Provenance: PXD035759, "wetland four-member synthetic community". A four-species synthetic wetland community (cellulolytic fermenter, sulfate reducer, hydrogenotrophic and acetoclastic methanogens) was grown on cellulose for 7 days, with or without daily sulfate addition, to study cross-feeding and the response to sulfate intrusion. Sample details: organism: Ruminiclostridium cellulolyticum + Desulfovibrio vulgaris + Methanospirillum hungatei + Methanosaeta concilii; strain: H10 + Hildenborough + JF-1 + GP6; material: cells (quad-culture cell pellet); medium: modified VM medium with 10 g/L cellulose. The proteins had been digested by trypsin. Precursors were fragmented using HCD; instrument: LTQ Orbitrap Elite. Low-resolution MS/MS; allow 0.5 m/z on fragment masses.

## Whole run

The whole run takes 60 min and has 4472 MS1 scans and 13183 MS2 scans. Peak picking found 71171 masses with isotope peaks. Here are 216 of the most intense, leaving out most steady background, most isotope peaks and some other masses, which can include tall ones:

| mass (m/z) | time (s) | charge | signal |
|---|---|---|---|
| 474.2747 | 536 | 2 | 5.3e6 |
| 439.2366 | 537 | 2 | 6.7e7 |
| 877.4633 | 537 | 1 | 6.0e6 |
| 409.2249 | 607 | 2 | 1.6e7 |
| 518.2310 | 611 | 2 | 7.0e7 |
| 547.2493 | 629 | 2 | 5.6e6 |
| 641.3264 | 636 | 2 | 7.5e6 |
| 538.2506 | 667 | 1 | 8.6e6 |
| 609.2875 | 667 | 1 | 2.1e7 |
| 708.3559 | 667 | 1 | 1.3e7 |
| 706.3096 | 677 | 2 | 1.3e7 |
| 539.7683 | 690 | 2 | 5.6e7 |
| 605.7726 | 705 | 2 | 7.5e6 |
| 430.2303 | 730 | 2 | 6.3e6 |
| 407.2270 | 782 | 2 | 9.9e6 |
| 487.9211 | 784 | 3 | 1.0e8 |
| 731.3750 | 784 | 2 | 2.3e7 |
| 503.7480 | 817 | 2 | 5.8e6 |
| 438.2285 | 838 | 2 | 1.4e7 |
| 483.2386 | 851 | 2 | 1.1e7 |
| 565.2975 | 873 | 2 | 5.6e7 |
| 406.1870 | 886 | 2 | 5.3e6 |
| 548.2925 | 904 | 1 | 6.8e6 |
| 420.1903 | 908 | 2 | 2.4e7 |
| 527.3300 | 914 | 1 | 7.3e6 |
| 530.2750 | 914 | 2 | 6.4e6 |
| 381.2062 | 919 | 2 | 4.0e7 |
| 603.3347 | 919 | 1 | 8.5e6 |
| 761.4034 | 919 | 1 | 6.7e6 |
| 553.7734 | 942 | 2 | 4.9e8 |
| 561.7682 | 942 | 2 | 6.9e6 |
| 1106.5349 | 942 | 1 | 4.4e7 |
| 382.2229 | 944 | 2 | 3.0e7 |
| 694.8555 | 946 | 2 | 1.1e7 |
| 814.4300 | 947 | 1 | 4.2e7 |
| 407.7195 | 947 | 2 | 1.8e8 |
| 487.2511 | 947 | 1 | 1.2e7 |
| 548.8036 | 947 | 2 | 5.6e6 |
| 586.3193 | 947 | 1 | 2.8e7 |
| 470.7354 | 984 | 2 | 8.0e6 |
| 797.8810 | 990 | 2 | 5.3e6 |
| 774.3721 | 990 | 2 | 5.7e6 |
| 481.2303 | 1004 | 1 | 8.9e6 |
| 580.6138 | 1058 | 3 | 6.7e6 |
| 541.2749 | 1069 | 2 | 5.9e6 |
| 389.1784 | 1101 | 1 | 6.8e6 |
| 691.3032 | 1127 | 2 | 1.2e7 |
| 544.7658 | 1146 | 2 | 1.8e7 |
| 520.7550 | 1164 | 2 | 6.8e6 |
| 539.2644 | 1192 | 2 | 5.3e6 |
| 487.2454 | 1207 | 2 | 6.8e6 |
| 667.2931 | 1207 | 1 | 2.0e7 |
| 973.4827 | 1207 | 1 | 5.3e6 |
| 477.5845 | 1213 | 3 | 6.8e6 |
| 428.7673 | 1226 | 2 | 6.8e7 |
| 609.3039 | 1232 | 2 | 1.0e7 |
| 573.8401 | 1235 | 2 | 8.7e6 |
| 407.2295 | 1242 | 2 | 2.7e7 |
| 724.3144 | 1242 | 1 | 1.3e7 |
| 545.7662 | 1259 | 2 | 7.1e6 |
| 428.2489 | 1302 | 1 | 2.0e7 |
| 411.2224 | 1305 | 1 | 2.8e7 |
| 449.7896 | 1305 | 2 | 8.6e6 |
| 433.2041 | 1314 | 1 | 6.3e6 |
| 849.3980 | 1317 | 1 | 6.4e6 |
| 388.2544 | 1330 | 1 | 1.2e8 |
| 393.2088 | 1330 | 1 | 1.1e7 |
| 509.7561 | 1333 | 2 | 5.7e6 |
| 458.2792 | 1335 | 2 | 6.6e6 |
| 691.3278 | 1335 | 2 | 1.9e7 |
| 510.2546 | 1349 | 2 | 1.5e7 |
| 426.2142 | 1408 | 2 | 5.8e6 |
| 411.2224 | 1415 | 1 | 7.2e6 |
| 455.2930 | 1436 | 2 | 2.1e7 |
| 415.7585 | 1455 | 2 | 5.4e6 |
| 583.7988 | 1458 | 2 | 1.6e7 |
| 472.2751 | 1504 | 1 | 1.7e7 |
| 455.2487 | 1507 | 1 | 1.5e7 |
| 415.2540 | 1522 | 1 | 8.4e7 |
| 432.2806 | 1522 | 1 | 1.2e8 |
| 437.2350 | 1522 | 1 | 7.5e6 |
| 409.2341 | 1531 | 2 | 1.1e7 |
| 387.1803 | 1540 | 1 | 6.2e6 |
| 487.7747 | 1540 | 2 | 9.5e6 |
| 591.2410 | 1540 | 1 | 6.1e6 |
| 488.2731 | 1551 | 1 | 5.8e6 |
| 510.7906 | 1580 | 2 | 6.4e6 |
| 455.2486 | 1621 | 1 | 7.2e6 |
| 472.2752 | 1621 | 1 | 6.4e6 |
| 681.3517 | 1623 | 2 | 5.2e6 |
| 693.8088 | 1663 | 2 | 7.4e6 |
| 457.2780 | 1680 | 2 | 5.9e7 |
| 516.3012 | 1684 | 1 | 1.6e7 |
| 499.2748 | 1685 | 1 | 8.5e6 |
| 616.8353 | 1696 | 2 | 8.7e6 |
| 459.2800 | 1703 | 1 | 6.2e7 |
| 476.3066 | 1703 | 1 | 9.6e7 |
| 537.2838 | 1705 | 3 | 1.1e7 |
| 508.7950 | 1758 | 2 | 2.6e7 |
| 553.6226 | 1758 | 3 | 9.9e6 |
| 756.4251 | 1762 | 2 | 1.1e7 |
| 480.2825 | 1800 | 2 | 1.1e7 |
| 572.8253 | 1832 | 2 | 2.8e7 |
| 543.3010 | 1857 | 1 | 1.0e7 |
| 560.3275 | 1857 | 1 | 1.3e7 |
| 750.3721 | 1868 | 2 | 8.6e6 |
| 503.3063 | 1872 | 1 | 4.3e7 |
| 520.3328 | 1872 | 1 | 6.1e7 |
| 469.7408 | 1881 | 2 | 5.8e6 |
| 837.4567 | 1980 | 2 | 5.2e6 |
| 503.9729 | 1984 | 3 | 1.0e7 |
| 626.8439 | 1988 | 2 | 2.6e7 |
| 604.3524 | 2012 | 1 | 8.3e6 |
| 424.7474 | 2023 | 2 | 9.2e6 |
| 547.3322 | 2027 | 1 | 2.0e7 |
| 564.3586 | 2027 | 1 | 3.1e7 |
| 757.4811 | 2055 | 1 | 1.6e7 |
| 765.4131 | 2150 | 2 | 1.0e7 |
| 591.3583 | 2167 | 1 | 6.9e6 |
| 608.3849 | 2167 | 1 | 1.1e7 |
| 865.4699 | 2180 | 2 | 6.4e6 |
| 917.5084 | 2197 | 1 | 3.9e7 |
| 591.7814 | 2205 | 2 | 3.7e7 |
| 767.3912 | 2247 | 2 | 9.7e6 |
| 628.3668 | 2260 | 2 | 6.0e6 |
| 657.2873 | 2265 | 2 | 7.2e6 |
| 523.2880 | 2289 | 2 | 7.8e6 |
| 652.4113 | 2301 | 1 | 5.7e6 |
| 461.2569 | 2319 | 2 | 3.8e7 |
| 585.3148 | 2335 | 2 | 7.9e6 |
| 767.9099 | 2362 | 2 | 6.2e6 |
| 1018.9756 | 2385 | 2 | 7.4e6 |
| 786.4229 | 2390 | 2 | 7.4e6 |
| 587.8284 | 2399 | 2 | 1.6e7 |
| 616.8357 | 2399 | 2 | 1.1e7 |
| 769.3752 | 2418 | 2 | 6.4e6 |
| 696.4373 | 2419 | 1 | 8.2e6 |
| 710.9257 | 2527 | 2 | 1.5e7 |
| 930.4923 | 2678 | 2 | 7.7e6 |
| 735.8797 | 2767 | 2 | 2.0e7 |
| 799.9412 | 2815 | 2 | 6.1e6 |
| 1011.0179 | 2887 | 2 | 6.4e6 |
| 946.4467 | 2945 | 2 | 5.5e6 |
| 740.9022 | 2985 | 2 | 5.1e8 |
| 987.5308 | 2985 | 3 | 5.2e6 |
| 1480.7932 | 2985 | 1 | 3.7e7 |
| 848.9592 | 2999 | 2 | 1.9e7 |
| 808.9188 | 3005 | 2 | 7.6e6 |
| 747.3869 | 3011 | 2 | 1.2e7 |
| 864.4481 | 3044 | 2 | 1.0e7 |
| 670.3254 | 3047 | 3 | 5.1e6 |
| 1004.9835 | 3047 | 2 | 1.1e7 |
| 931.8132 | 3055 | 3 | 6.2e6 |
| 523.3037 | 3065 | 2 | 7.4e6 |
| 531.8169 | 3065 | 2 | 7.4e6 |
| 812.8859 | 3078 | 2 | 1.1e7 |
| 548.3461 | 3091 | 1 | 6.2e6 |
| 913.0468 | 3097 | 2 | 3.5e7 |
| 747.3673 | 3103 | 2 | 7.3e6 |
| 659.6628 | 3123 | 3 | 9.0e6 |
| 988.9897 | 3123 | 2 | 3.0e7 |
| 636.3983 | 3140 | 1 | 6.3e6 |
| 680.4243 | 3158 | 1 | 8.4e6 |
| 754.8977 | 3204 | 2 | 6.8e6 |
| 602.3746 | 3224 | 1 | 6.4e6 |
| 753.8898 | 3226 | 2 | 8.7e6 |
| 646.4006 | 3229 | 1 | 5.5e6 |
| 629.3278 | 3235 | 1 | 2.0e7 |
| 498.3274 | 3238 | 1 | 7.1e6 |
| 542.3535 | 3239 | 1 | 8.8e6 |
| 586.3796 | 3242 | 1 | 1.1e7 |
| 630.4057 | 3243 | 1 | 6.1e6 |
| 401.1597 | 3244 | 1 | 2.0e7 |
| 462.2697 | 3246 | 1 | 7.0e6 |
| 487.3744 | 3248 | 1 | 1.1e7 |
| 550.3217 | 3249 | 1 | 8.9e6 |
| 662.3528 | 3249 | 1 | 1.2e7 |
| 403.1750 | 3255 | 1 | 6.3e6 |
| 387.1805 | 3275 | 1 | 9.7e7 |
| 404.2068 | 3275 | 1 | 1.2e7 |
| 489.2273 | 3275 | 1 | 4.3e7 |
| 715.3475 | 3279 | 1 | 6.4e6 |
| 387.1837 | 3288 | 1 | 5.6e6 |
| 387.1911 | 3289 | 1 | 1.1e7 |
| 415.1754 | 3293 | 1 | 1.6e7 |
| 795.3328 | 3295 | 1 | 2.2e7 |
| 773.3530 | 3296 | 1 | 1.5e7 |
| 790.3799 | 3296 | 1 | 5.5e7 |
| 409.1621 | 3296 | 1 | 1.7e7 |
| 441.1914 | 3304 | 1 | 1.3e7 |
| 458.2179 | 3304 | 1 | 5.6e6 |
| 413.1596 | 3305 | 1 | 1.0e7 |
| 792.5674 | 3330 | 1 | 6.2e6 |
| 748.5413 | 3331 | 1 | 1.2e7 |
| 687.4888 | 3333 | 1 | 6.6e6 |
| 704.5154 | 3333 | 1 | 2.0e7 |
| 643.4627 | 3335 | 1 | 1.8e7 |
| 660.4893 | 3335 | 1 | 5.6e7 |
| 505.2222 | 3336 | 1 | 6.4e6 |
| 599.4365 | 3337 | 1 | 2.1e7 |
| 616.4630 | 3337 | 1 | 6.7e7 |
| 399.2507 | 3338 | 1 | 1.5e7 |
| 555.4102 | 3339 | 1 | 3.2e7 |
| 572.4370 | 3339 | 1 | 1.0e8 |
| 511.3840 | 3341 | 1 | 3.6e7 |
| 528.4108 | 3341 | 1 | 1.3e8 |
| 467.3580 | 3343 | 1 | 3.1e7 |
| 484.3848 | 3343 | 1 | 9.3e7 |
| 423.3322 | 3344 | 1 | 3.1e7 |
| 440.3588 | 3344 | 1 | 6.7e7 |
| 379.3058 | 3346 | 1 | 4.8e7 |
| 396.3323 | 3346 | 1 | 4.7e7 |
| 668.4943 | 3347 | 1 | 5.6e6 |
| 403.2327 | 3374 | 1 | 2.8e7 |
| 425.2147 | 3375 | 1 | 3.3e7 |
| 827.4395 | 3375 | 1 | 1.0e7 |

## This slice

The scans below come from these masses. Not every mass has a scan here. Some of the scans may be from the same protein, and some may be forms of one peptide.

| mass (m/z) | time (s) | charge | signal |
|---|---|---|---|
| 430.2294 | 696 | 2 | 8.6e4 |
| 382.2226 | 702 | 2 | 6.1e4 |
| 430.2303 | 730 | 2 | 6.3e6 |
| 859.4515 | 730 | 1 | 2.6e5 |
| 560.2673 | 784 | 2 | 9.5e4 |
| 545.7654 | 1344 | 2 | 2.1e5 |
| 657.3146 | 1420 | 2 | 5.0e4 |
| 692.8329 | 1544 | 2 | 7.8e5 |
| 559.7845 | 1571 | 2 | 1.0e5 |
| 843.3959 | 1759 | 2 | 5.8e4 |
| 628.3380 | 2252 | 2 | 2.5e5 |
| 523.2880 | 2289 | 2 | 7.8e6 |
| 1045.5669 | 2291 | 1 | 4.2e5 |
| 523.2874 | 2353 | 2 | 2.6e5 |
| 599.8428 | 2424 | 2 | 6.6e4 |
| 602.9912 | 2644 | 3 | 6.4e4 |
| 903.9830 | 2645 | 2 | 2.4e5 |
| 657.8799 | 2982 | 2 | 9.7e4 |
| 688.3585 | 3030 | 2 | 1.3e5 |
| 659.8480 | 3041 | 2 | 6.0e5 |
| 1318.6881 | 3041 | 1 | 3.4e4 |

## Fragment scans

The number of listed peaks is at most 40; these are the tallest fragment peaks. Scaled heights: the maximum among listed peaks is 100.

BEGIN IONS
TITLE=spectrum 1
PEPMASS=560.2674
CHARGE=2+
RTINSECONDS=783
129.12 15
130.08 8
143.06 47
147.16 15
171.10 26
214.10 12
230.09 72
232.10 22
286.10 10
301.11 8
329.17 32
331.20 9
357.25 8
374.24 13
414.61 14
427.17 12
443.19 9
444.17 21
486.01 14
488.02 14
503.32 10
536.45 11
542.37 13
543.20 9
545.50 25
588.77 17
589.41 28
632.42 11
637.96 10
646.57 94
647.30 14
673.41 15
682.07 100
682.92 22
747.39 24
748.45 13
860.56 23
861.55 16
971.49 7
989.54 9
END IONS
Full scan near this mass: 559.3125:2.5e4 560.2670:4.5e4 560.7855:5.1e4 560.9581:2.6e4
Candidate: none found

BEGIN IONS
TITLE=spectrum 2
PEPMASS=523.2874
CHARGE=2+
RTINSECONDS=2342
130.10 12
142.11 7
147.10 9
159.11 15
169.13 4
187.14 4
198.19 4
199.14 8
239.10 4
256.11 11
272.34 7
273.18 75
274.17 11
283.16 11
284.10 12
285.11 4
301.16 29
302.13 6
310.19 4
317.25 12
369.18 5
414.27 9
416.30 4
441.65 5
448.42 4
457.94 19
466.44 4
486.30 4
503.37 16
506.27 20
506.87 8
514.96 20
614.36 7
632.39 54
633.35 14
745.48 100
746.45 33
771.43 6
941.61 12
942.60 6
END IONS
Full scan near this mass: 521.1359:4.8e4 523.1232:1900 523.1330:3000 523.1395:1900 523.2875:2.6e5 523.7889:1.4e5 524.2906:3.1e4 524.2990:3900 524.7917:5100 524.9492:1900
Candidate: NWIESVGIK
Conf.: high, 99%
Fragment assignments: 130.10 -> y(1)-17, 147.10 -> y(1), 159.11 -> imm W, 273.18 -> a(2), 283.16 -> b(2)-18, 284.10 -> b(2)-17, 301.16 -> b(2), 317.25 -> y(3), 414.27 -> b(3), 416.30 -> y(4), 466.44 -> y(8)(2+), 486.30 -> y(5)-17, 503.37 -> y(5), 614.36 -> y(6)-18, 632.39 -> y(6), 633.35 -> y(6) M+1, 745.48 -> y(7), 746.45 -> y(7) M+1

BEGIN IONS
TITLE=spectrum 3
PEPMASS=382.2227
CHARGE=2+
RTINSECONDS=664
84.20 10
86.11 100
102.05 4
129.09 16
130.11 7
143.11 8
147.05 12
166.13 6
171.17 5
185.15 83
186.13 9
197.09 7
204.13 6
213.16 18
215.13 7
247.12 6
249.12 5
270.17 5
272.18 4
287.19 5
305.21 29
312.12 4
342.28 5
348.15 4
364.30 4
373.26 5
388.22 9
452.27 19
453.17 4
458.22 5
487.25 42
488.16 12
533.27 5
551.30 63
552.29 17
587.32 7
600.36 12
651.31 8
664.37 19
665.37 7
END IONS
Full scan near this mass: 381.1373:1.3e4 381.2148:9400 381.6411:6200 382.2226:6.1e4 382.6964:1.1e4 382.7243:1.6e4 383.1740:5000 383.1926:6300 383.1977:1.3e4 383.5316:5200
Candidate: VIVM[Oxidation]TGK
Conf.: high, 99%
Fragment assignments: 86.11 -> imm L/I, 129.09 -> y(1)-18, 147.05 -> y(1), 185.15 -> a(2), 204.13 -> y(2), 213.16 -> b(2), 287.19 -> y(3)-18, 305.21 -> y(3), 312.12 -> b(3), 373.26 -> prec-18(2+), 452.27 -> y(4), 453.17 -> y(4) M+1, 533.27 -> y(5)-18, 551.30 -> y(5), 552.29 -> y(5) M+1, 664.37 -> y(6), 665.37 -> y(6) M+1

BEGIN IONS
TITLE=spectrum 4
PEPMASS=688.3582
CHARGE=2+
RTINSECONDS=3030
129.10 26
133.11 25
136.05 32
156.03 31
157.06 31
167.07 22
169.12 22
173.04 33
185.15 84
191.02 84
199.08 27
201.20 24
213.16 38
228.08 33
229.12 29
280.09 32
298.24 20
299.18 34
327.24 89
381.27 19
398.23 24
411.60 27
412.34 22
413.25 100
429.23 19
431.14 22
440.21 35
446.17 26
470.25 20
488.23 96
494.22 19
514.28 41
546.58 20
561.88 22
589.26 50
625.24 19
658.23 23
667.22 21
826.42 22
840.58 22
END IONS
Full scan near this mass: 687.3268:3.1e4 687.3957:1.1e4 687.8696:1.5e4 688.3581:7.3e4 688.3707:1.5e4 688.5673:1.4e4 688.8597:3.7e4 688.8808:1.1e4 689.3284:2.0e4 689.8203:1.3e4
Candidate: LVNLAFETPSLDG
Conf.: high, 99%
Fragment assignments: 185.15 -> a(2), 191.02 -> y(2), 213.16 -> b(2), 299.18 -> a(3), 327.24 -> b(3), 412.34 -> a(4), 440.21 -> b(4), 470.25 -> y(5)-18, 488.23 -> y(5), 494.22 -> b(5)-17, 589.26 -> y(6), 658.23 -> b(6)

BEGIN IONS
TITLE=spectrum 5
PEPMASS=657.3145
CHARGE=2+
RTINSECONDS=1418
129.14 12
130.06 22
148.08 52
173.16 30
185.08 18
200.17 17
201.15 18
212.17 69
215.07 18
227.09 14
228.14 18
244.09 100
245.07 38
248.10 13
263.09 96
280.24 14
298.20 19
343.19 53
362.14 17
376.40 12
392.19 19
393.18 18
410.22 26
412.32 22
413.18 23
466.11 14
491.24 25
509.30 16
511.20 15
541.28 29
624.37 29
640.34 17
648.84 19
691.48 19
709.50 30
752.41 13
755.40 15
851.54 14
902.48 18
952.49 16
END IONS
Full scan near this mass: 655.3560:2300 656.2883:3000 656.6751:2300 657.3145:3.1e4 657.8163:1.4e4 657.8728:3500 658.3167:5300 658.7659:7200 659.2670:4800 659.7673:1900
Candidate: VTPNPTVDQVDE
Conf.: high, 99%
Fragment assignments: 130.06 -> y(1)-18, 148.08 -> y(1), 173.16 -> a(2), 201.15 -> b(2), 263.09 -> y(2), 280.24 -> b(3)-18, 298.20 -> b(3), 362.14 -> y(3), 412.32 -> b(4), 491.24 -> b(5)-18, 509.30 -> b(5), 691.48 -> b(7)-18, 709.50 -> b(7), 902.48 -> y(8), 952.49 -> b(9)

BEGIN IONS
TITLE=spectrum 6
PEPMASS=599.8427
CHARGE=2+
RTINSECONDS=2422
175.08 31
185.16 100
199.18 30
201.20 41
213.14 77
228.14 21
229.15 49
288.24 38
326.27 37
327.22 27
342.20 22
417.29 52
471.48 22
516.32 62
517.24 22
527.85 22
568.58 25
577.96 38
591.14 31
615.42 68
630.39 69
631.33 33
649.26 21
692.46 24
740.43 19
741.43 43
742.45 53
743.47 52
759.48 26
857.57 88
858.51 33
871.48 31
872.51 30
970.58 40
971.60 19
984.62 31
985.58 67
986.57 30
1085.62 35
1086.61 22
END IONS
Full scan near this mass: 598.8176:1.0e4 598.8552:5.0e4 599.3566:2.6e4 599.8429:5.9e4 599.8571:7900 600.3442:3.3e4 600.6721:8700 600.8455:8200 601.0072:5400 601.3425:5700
Candidate: IDINQVVEIR
Conf.: high, 99%
Fragment assignments: 175.08 -> y(1), 201.20 -> a(2), 229.15 -> b(2), 288.24 -> y(2), 342.20 -> b(3), 417.29 -> y(3), 516.32 -> y(4), 517.24 -> y(4) M+1, 591.14 -> prec-18(2+), 615.42 -> y(5), 743.47 -> y(6), 857.57 -> y(7), 858.51 -> y(7) M+1, 970.58 -> y(8), 971.60 -> y(8) M+1, 1085.62 -> y(9), 1086.61 -> y(9) M+1

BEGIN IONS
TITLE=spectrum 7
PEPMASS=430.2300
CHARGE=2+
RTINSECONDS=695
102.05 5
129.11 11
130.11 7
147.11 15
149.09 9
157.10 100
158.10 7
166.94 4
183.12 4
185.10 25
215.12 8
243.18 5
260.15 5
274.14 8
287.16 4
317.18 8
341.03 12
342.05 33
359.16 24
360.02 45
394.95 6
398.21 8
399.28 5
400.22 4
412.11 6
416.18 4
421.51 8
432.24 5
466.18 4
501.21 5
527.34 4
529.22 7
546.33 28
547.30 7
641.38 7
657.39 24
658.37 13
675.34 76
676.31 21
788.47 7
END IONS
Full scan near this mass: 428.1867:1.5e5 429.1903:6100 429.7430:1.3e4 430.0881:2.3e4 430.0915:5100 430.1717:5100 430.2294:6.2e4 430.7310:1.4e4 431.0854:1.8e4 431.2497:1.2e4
Candidate: ALEDNGIK
Conf.: high, 99%
Fragment assignments: 129.11 -> y(1)-18, 147.11 -> y(1), 157.10 -> a(2), 185.10 -> b(2), 243.18 -> y(2)-17, 260.15 -> y(2), 274.14 -> y(5)(2+), 317.18 -> y(3), 394.95 -> y(7)(2+), 421.51 -> prec-18(2+), 529.22 -> y(5)-17, 546.33 -> y(5), 547.30 -> y(5) M+1, 657.39 -> y(6)-18, 658.37 -> y(6)-18 M+1, 675.34 -> y(6), 676.31 -> y(6) M+1, 788.47 -> y(7)

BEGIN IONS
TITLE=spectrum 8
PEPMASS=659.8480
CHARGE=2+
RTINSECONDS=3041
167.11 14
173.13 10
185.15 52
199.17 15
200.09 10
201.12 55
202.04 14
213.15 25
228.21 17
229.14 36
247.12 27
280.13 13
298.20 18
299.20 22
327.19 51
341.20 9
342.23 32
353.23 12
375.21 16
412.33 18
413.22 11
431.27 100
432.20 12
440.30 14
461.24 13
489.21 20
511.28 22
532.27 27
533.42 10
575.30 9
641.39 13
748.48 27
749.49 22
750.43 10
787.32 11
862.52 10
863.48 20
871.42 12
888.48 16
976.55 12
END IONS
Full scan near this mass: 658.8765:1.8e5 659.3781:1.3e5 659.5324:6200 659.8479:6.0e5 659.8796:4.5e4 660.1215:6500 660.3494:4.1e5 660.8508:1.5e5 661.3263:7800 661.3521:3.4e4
Compared with scan 4, the neutral mass is about 57.02 Da lighter. Recurring here: scan 4's b(2), b(3) and b(4). Moved by the same mass: scan 4's y(5) to 431.27 (y(4) here), y(6) to 532.27 (y(5) here).
Candidate: LVNLAFETPSLD
Conf.: high, 99%
Fragment assignments: 185.15 -> a(2), 213.15 -> b(2), 229.14 -> y(2)-18, 247.12 -> y(2), 299.20 -> a(3), 327.19 -> b(3), 412.33 -> a(4), 431.27 -> y(4), 432.20 -> y(4) M+1, 440.30 -> b(4), 511.28 -> b(5), 532.27 -> y(5), 533.42 -> y(5) M+1, 641.39 -> b(6)-17, 787.32 -> b(7), 871.42 -> b(8)-17, 888.48 -> b(8)

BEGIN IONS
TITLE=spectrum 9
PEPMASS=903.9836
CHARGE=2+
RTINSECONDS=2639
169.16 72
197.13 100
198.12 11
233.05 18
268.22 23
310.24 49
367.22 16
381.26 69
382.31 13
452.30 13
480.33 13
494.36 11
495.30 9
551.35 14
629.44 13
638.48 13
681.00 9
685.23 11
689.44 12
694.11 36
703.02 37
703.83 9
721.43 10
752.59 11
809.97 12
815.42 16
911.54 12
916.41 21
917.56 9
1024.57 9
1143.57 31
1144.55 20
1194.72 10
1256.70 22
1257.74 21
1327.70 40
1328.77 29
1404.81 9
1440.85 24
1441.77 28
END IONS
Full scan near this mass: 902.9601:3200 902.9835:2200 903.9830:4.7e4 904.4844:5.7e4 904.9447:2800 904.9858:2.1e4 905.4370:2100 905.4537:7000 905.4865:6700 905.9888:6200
Candidate: AVPVIAINLTHGTGTEVD
Conf.: fairly high, 90%
Fragment assignments: 233.05 -> y(2), 268.22 -> b(3), 367.22 -> b(4), 452.30 -> a(5), 480.33 -> b(5), 551.35 -> b(6), 809.97 -> y(16)-18(2+), 815.42 -> y(8), 916.41 -> y(9), 917.56 -> y(9) M+1, 1143.57 -> y(11), 1144.55 -> y(11) M+1, 1256.70 -> y(12), 1257.74 -> y(12) M+1, 1327.70 -> y(13), 1328.77 -> y(13) M+1, 1440.85 -> y(14)

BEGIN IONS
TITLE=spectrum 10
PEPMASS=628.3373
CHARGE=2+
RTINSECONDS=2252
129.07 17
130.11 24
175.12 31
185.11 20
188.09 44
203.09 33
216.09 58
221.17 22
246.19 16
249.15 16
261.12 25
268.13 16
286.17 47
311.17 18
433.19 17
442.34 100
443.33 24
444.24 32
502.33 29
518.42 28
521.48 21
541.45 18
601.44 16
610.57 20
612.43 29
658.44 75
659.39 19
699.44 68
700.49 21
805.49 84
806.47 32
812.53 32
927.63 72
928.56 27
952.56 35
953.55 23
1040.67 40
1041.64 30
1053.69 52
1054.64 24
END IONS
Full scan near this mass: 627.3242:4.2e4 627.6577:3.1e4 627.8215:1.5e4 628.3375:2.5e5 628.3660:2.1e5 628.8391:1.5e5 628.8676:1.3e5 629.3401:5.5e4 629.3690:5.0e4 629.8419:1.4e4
Candidate: TTTFFGVGAINK
Conf.: high, 99%
Fragment assignments: 129.07 -> y(1)-18, 130.11 -> y(1)-17, 175.12 -> a(2), 185.11 -> b(2)-18, 203.09 -> b(2), 261.12 -> y(2), 286.17 -> b(3)-18, 433.19 -> b(4)-18, 502.33 -> y(5), 518.42 -> y(10)-18(2+), 601.44 -> y(6), 658.44 -> y(7), 659.39 -> y(7) M+1, 805.49 -> y(8), 806.47 -> y(8) M+1, 952.56 -> y(9), 953.55 -> y(9) M+1, 1053.69 -> y(10), 1054.64 -> y(10) M+1

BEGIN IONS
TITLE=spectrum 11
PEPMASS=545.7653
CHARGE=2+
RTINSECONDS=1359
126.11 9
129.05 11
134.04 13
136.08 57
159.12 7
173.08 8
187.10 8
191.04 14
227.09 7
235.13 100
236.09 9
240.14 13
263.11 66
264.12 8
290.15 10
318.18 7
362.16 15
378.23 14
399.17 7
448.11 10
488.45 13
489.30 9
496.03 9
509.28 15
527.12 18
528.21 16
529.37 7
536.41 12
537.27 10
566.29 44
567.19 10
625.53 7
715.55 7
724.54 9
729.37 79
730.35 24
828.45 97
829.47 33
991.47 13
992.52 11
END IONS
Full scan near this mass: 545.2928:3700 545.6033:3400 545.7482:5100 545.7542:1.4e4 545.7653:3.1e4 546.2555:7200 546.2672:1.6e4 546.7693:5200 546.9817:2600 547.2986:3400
Candidate: VYVYGMSGSK
Conf.: high, 99%
Fragment assignments: 129.05 -> y(1)-18, 136.08 -> imm Y, 235.13 -> a(2), 263.11 -> b(2), 362.16 -> b(3), 378.23 -> y(4), 509.28 -> y(5), 566.29 -> y(6), 567.19 -> y(6) M+1, 729.37 -> y(7), 730.35 -> y(7) M+1, 828.45 -> y(8), 829.47 -> y(8) M+1, 991.47 -> y(9)

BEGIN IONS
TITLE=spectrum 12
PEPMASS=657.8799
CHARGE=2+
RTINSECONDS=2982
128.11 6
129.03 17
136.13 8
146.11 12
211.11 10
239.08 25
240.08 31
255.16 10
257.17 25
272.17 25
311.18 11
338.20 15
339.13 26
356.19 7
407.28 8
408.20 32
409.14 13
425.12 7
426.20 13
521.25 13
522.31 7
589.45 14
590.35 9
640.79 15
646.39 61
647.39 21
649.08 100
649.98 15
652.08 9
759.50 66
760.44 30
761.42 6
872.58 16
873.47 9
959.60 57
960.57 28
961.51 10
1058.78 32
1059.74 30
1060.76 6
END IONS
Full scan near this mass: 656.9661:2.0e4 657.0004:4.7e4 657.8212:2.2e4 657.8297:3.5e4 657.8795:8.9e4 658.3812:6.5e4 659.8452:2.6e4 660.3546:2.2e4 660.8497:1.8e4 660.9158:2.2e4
Candidate: QQVSILGGFLPR
Conf.: high, 99%
Fragment assignments: 239.08 -> b(2)-18, 240.08 -> b(2)-17, 255.16 -> y(2)-17, 257.17 -> b(2), 272.17 -> y(2), 338.20 -> b(3)-18, 339.13 -> b(3)-17, 356.19 -> b(3), 425.12 -> b(4)-18, 426.20 -> b(4)-17, 589.45 -> y(5), 646.39 -> y(6), 647.39 -> y(6) M+1, 649.08 -> prec-18(2+), 759.50 -> y(7), 760.44 -> y(7) M+1, 872.58 -> y(8), 873.47 -> y(8) M+1, 959.60 -> y(9), 960.57 -> y(9) M+1, 1058.78 -> y(10)

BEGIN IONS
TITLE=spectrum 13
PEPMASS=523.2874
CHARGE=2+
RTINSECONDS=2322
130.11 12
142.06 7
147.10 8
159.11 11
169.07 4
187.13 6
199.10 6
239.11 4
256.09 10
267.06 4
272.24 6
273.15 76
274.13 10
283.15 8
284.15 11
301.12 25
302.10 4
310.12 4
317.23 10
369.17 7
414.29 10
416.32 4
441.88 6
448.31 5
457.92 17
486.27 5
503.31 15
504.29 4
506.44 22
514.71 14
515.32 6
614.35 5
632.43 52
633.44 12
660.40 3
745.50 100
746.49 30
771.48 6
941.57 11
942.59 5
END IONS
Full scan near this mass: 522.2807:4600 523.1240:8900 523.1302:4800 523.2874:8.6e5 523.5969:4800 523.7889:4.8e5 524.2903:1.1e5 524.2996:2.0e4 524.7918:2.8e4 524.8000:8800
The same precursor as scan 2 and at about the same time. Recurring here: that scan's b(2), b(3), y(1), y(3), y(4), y(5), y(6) and y(7).
Candidate: NWIESVGIK
Conf.: high, 99%
Fragment assignments: 130.11 -> y(1)-17, 147.10 -> y(1), 159.11 -> imm W, 273.15 -> a(2), 283.15 -> b(2)-18, 284.15 -> b(2)-17, 301.12 -> b(2), 317.23 -> y(3), 414.29 -> b(3), 416.32 -> y(4), 486.27 -> y(5)-17, 503.31 -> y(5), 504.29 -> y(5) M+1, 515.32 -> a(4), 614.35 -> y(6)-18, 632.43 -> y(6), 633.44 -> y(6) M+1, 745.50 -> y(7), 746.49 -> y(7) M+1

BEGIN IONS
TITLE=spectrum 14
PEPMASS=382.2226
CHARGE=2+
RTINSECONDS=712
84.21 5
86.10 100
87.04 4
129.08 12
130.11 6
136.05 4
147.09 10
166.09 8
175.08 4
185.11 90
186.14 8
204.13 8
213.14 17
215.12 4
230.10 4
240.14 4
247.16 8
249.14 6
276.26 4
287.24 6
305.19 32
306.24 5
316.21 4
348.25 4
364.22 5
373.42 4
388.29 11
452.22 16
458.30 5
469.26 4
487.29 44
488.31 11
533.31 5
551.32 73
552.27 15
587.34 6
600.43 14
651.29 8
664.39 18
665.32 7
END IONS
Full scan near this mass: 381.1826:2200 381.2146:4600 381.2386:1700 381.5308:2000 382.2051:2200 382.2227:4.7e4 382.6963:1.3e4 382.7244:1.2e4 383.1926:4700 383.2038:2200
The same precursor as scan 3. Recurring here: that scan's b(2), y(1), y(2), y(3), y(4), y(5) and y(6).
Candidate: VIVM[Oxidation]TGK
Conf.: high, 99%
Fragment assignments: 86.10 -> imm L/I, 129.08 -> y(1)-18, 147.09 -> y(1), 185.11 -> a(2), 204.13 -> y(2), 213.14 -> b(2), 276.26 -> y(5)(2+), 287.24 -> y(3)-18, 305.19 -> y(3), 373.42 -> prec-18(2+), 452.22 -> y(4), 533.31 -> y(5)-18, 551.32 -> y(5), 552.27 -> y(5) M+1, 664.39 -> y(6), 665.32 -> y(6) M+1

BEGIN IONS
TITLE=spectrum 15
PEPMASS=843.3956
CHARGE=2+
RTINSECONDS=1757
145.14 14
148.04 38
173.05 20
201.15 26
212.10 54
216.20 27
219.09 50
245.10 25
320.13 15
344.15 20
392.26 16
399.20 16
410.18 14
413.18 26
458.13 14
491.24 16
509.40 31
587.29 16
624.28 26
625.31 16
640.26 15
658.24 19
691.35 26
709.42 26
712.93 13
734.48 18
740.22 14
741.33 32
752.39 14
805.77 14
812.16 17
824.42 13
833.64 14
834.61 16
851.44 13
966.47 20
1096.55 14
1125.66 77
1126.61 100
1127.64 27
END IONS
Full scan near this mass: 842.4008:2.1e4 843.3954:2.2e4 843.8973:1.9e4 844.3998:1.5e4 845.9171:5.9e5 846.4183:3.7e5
Against scan 5, the neutral mass is about 372.16 Da heavier. The peaks in common include scan 5's b(2), b(5), b(7) and y(1). Shifted by that mass: that scan's y(3) to 734.48 (y(7) here).
Candidate: VTPNPTVDQVDEATAE
Conf.: high, 99%
Fragment assignments: 148.04 -> y(1), 173.05 -> a(2), 201.15 -> b(2), 219.09 -> y(2), 320.13 -> y(3), 491.24 -> b(5)-18, 509.40 -> b(5), 691.35 -> b(7)-18, 709.42 -> b(7), 734.48 -> y(7), 824.42 -> b(8), 834.61 -> prec-18(2+)

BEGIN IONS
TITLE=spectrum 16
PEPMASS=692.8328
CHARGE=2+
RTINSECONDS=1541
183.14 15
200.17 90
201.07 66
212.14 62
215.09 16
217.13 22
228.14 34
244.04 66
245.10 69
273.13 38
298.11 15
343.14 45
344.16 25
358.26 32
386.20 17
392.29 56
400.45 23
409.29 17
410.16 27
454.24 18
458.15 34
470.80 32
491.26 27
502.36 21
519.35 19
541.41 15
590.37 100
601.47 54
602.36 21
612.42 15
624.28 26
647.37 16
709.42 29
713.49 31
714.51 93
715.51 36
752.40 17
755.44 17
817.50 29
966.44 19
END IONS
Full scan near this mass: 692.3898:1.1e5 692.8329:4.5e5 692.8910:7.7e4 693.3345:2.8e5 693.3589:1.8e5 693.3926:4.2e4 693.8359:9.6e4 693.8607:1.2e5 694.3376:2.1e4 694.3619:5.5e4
Candidate: VTPNPTVDQVDEA
Conf.: very low, 30%
Fragment assignments: 183.14 -> b(2)-18, 298.11 -> b(3), 491.26 -> b(5)-18, 709.42 -> b(7)

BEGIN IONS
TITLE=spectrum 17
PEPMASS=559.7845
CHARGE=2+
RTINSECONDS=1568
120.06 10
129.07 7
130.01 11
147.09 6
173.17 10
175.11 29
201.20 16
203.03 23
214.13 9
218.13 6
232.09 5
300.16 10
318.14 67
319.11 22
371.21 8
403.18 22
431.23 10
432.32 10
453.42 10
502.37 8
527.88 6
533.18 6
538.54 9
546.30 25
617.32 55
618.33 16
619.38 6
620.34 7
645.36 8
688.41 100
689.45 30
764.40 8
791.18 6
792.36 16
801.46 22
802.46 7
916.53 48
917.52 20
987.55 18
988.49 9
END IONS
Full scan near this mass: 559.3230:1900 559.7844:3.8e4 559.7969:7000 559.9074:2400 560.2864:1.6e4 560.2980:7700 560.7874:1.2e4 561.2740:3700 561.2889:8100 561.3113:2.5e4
Candidate: MADIAANLSGR
Conf.: high, 99%
Fragment assignments: 175.11 -> y(1) or a(2), 203.03 -> b(2), 214.13 -> y(2)-18, 232.09 -> y(2), 300.16 -> b(3)-18, 318.14 -> b(3), 403.18 -> a(4), 431.23 -> b(4), 502.37 -> b(5), 546.30 -> y(5), 617.32 -> y(6), 618.33 -> y(6) M+1, 688.41 -> y(7), 689.45 -> y(7) M+1, 801.46 -> y(8), 802.46 -> y(8) M+1, 916.53 -> y(9), 917.52 -> y(9) M+1, 987.55 -> y(10), 988.49 -> y(10) M+1

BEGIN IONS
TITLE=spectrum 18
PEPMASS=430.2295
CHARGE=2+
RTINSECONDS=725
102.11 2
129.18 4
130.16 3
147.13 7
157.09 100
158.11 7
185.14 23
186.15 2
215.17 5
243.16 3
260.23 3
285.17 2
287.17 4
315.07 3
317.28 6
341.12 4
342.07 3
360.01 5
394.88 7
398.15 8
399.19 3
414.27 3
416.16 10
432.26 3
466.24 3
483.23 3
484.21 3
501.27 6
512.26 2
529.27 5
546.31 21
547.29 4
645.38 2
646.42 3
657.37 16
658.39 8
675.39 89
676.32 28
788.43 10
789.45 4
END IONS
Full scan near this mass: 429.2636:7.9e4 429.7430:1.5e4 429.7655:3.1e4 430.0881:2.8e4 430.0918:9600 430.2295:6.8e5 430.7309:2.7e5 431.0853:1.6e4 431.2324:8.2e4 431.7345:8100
The same precursor as scan 7. The peaks in common include scan 7's b(2), y(1), y(2), y(3), y(5), y(6), y(7) and y(7)(2+).
Candidate: ALEDNGIK
Conf.: high, 99%
Fragment assignments: 129.18 -> y(1)-18, 147.13 -> y(1), 157.09 -> a(2), 185.14 -> b(2), 243.16 -> y(2)-17, 260.23 -> y(2), 317.28 -> y(3), 394.88 -> y(7)(2+), 414.27 -> y(4)-17, 529.27 -> y(5)-17, 546.31 -> y(5), 547.29 -> y(5) M+1, 657.37 -> y(6)-18, 675.39 -> y(6), 676.32 -> y(6) M+1, 788.43 -> y(7), 789.45 -> y(7) M+1

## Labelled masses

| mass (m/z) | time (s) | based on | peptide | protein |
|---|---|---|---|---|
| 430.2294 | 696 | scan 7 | ALEDNGIK | Iron-containing alcohol dehydrogenase (B8I8N3) |
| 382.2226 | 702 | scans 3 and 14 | VIVM[Oxidation]TGK | Iron-containing alcohol dehydrogenase (B8I8N3) |
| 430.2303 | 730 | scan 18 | ALEDNGIK | Iron-containing alcohol dehydrogenase (B8I8N3) |
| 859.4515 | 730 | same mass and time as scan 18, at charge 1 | ALEDNGIK | Iron-containing alcohol dehydrogenase (B8I8N3) |
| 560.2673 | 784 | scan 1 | no label | - |
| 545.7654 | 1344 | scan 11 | VYVYGMSGSK | Uncharacterized protein (B8I7H4) |
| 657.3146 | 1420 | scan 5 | VTPNPTVDQVDE | Iron-containing alcohol dehydrogenase (B8I8N3) |
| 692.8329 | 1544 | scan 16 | VTPNPTVDQVDEA (only a guess) | Iron-containing alcohol dehydrogenase (B8I8N3), if the peptide is right |
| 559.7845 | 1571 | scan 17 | MADIAANLSGR | Iron-containing alcohol dehydrogenase (B8I8N3) |
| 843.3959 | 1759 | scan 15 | VTPNPTVDQVDEATAE | Iron-containing alcohol dehydrogenase (B8I8N3) |
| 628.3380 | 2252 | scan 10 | TTTFFGVGAINK | Iron-containing alcohol dehydrogenase (B8I8N3) |
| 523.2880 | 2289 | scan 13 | NWIESVGIK | Iron-containing alcohol dehydrogenase (B8I8N3) |
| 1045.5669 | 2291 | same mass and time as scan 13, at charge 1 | NWIESVGIK | Iron-containing alcohol dehydrogenase (B8I8N3) |
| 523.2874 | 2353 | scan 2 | NWIESVGIK | Iron-containing alcohol dehydrogenase (B8I8N3) |
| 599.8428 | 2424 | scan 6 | IDINQVVEIR | Iron-containing alcohol dehydrogenase (B8I8N3) |
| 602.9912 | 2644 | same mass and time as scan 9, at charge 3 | AVPVIAINLTHGTGTEVD | Iron-containing alcohol dehydrogenase (B8I8N3) |
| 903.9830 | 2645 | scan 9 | AVPVIAINLTHGTGTEVD | Iron-containing alcohol dehydrogenase (B8I8N3) |
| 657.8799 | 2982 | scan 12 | QQVSILGGFLPR | Uncharacterized protein (B8I7H4) |
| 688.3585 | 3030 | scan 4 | LVNLAFETPSLDG | Iron-containing alcohol dehydrogenase (B8I8N3) |
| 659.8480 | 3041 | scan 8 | LVNLAFETPSLD | Iron-containing alcohol dehydrogenase (B8I8N3) |
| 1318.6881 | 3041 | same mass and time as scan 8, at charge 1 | LVNLAFETPSLD | Iron-containing alcohol dehydrogenase (B8I8N3) |

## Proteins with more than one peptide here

- Scans 2, 3, 4, 5, 6, 7, 8, 9, 10, 13, 14, 15, 17 and 18: 11 peptides of Iron-containing alcohol dehydrogenase (Ccel_0894, B8I8N3). These scans cover residues 6-15, 18-40, 45-51, 66-73, 80-95, 143-160, 341-349 and 365-377 of its 399 residues. Scan 16 may belong here too.
- Scans 11 and 12: 2 peptides of Uncharacterized protein (Ccel_2736, B8I7H4). These scans cover residues 38-49 and 118-127 of its 138 residues.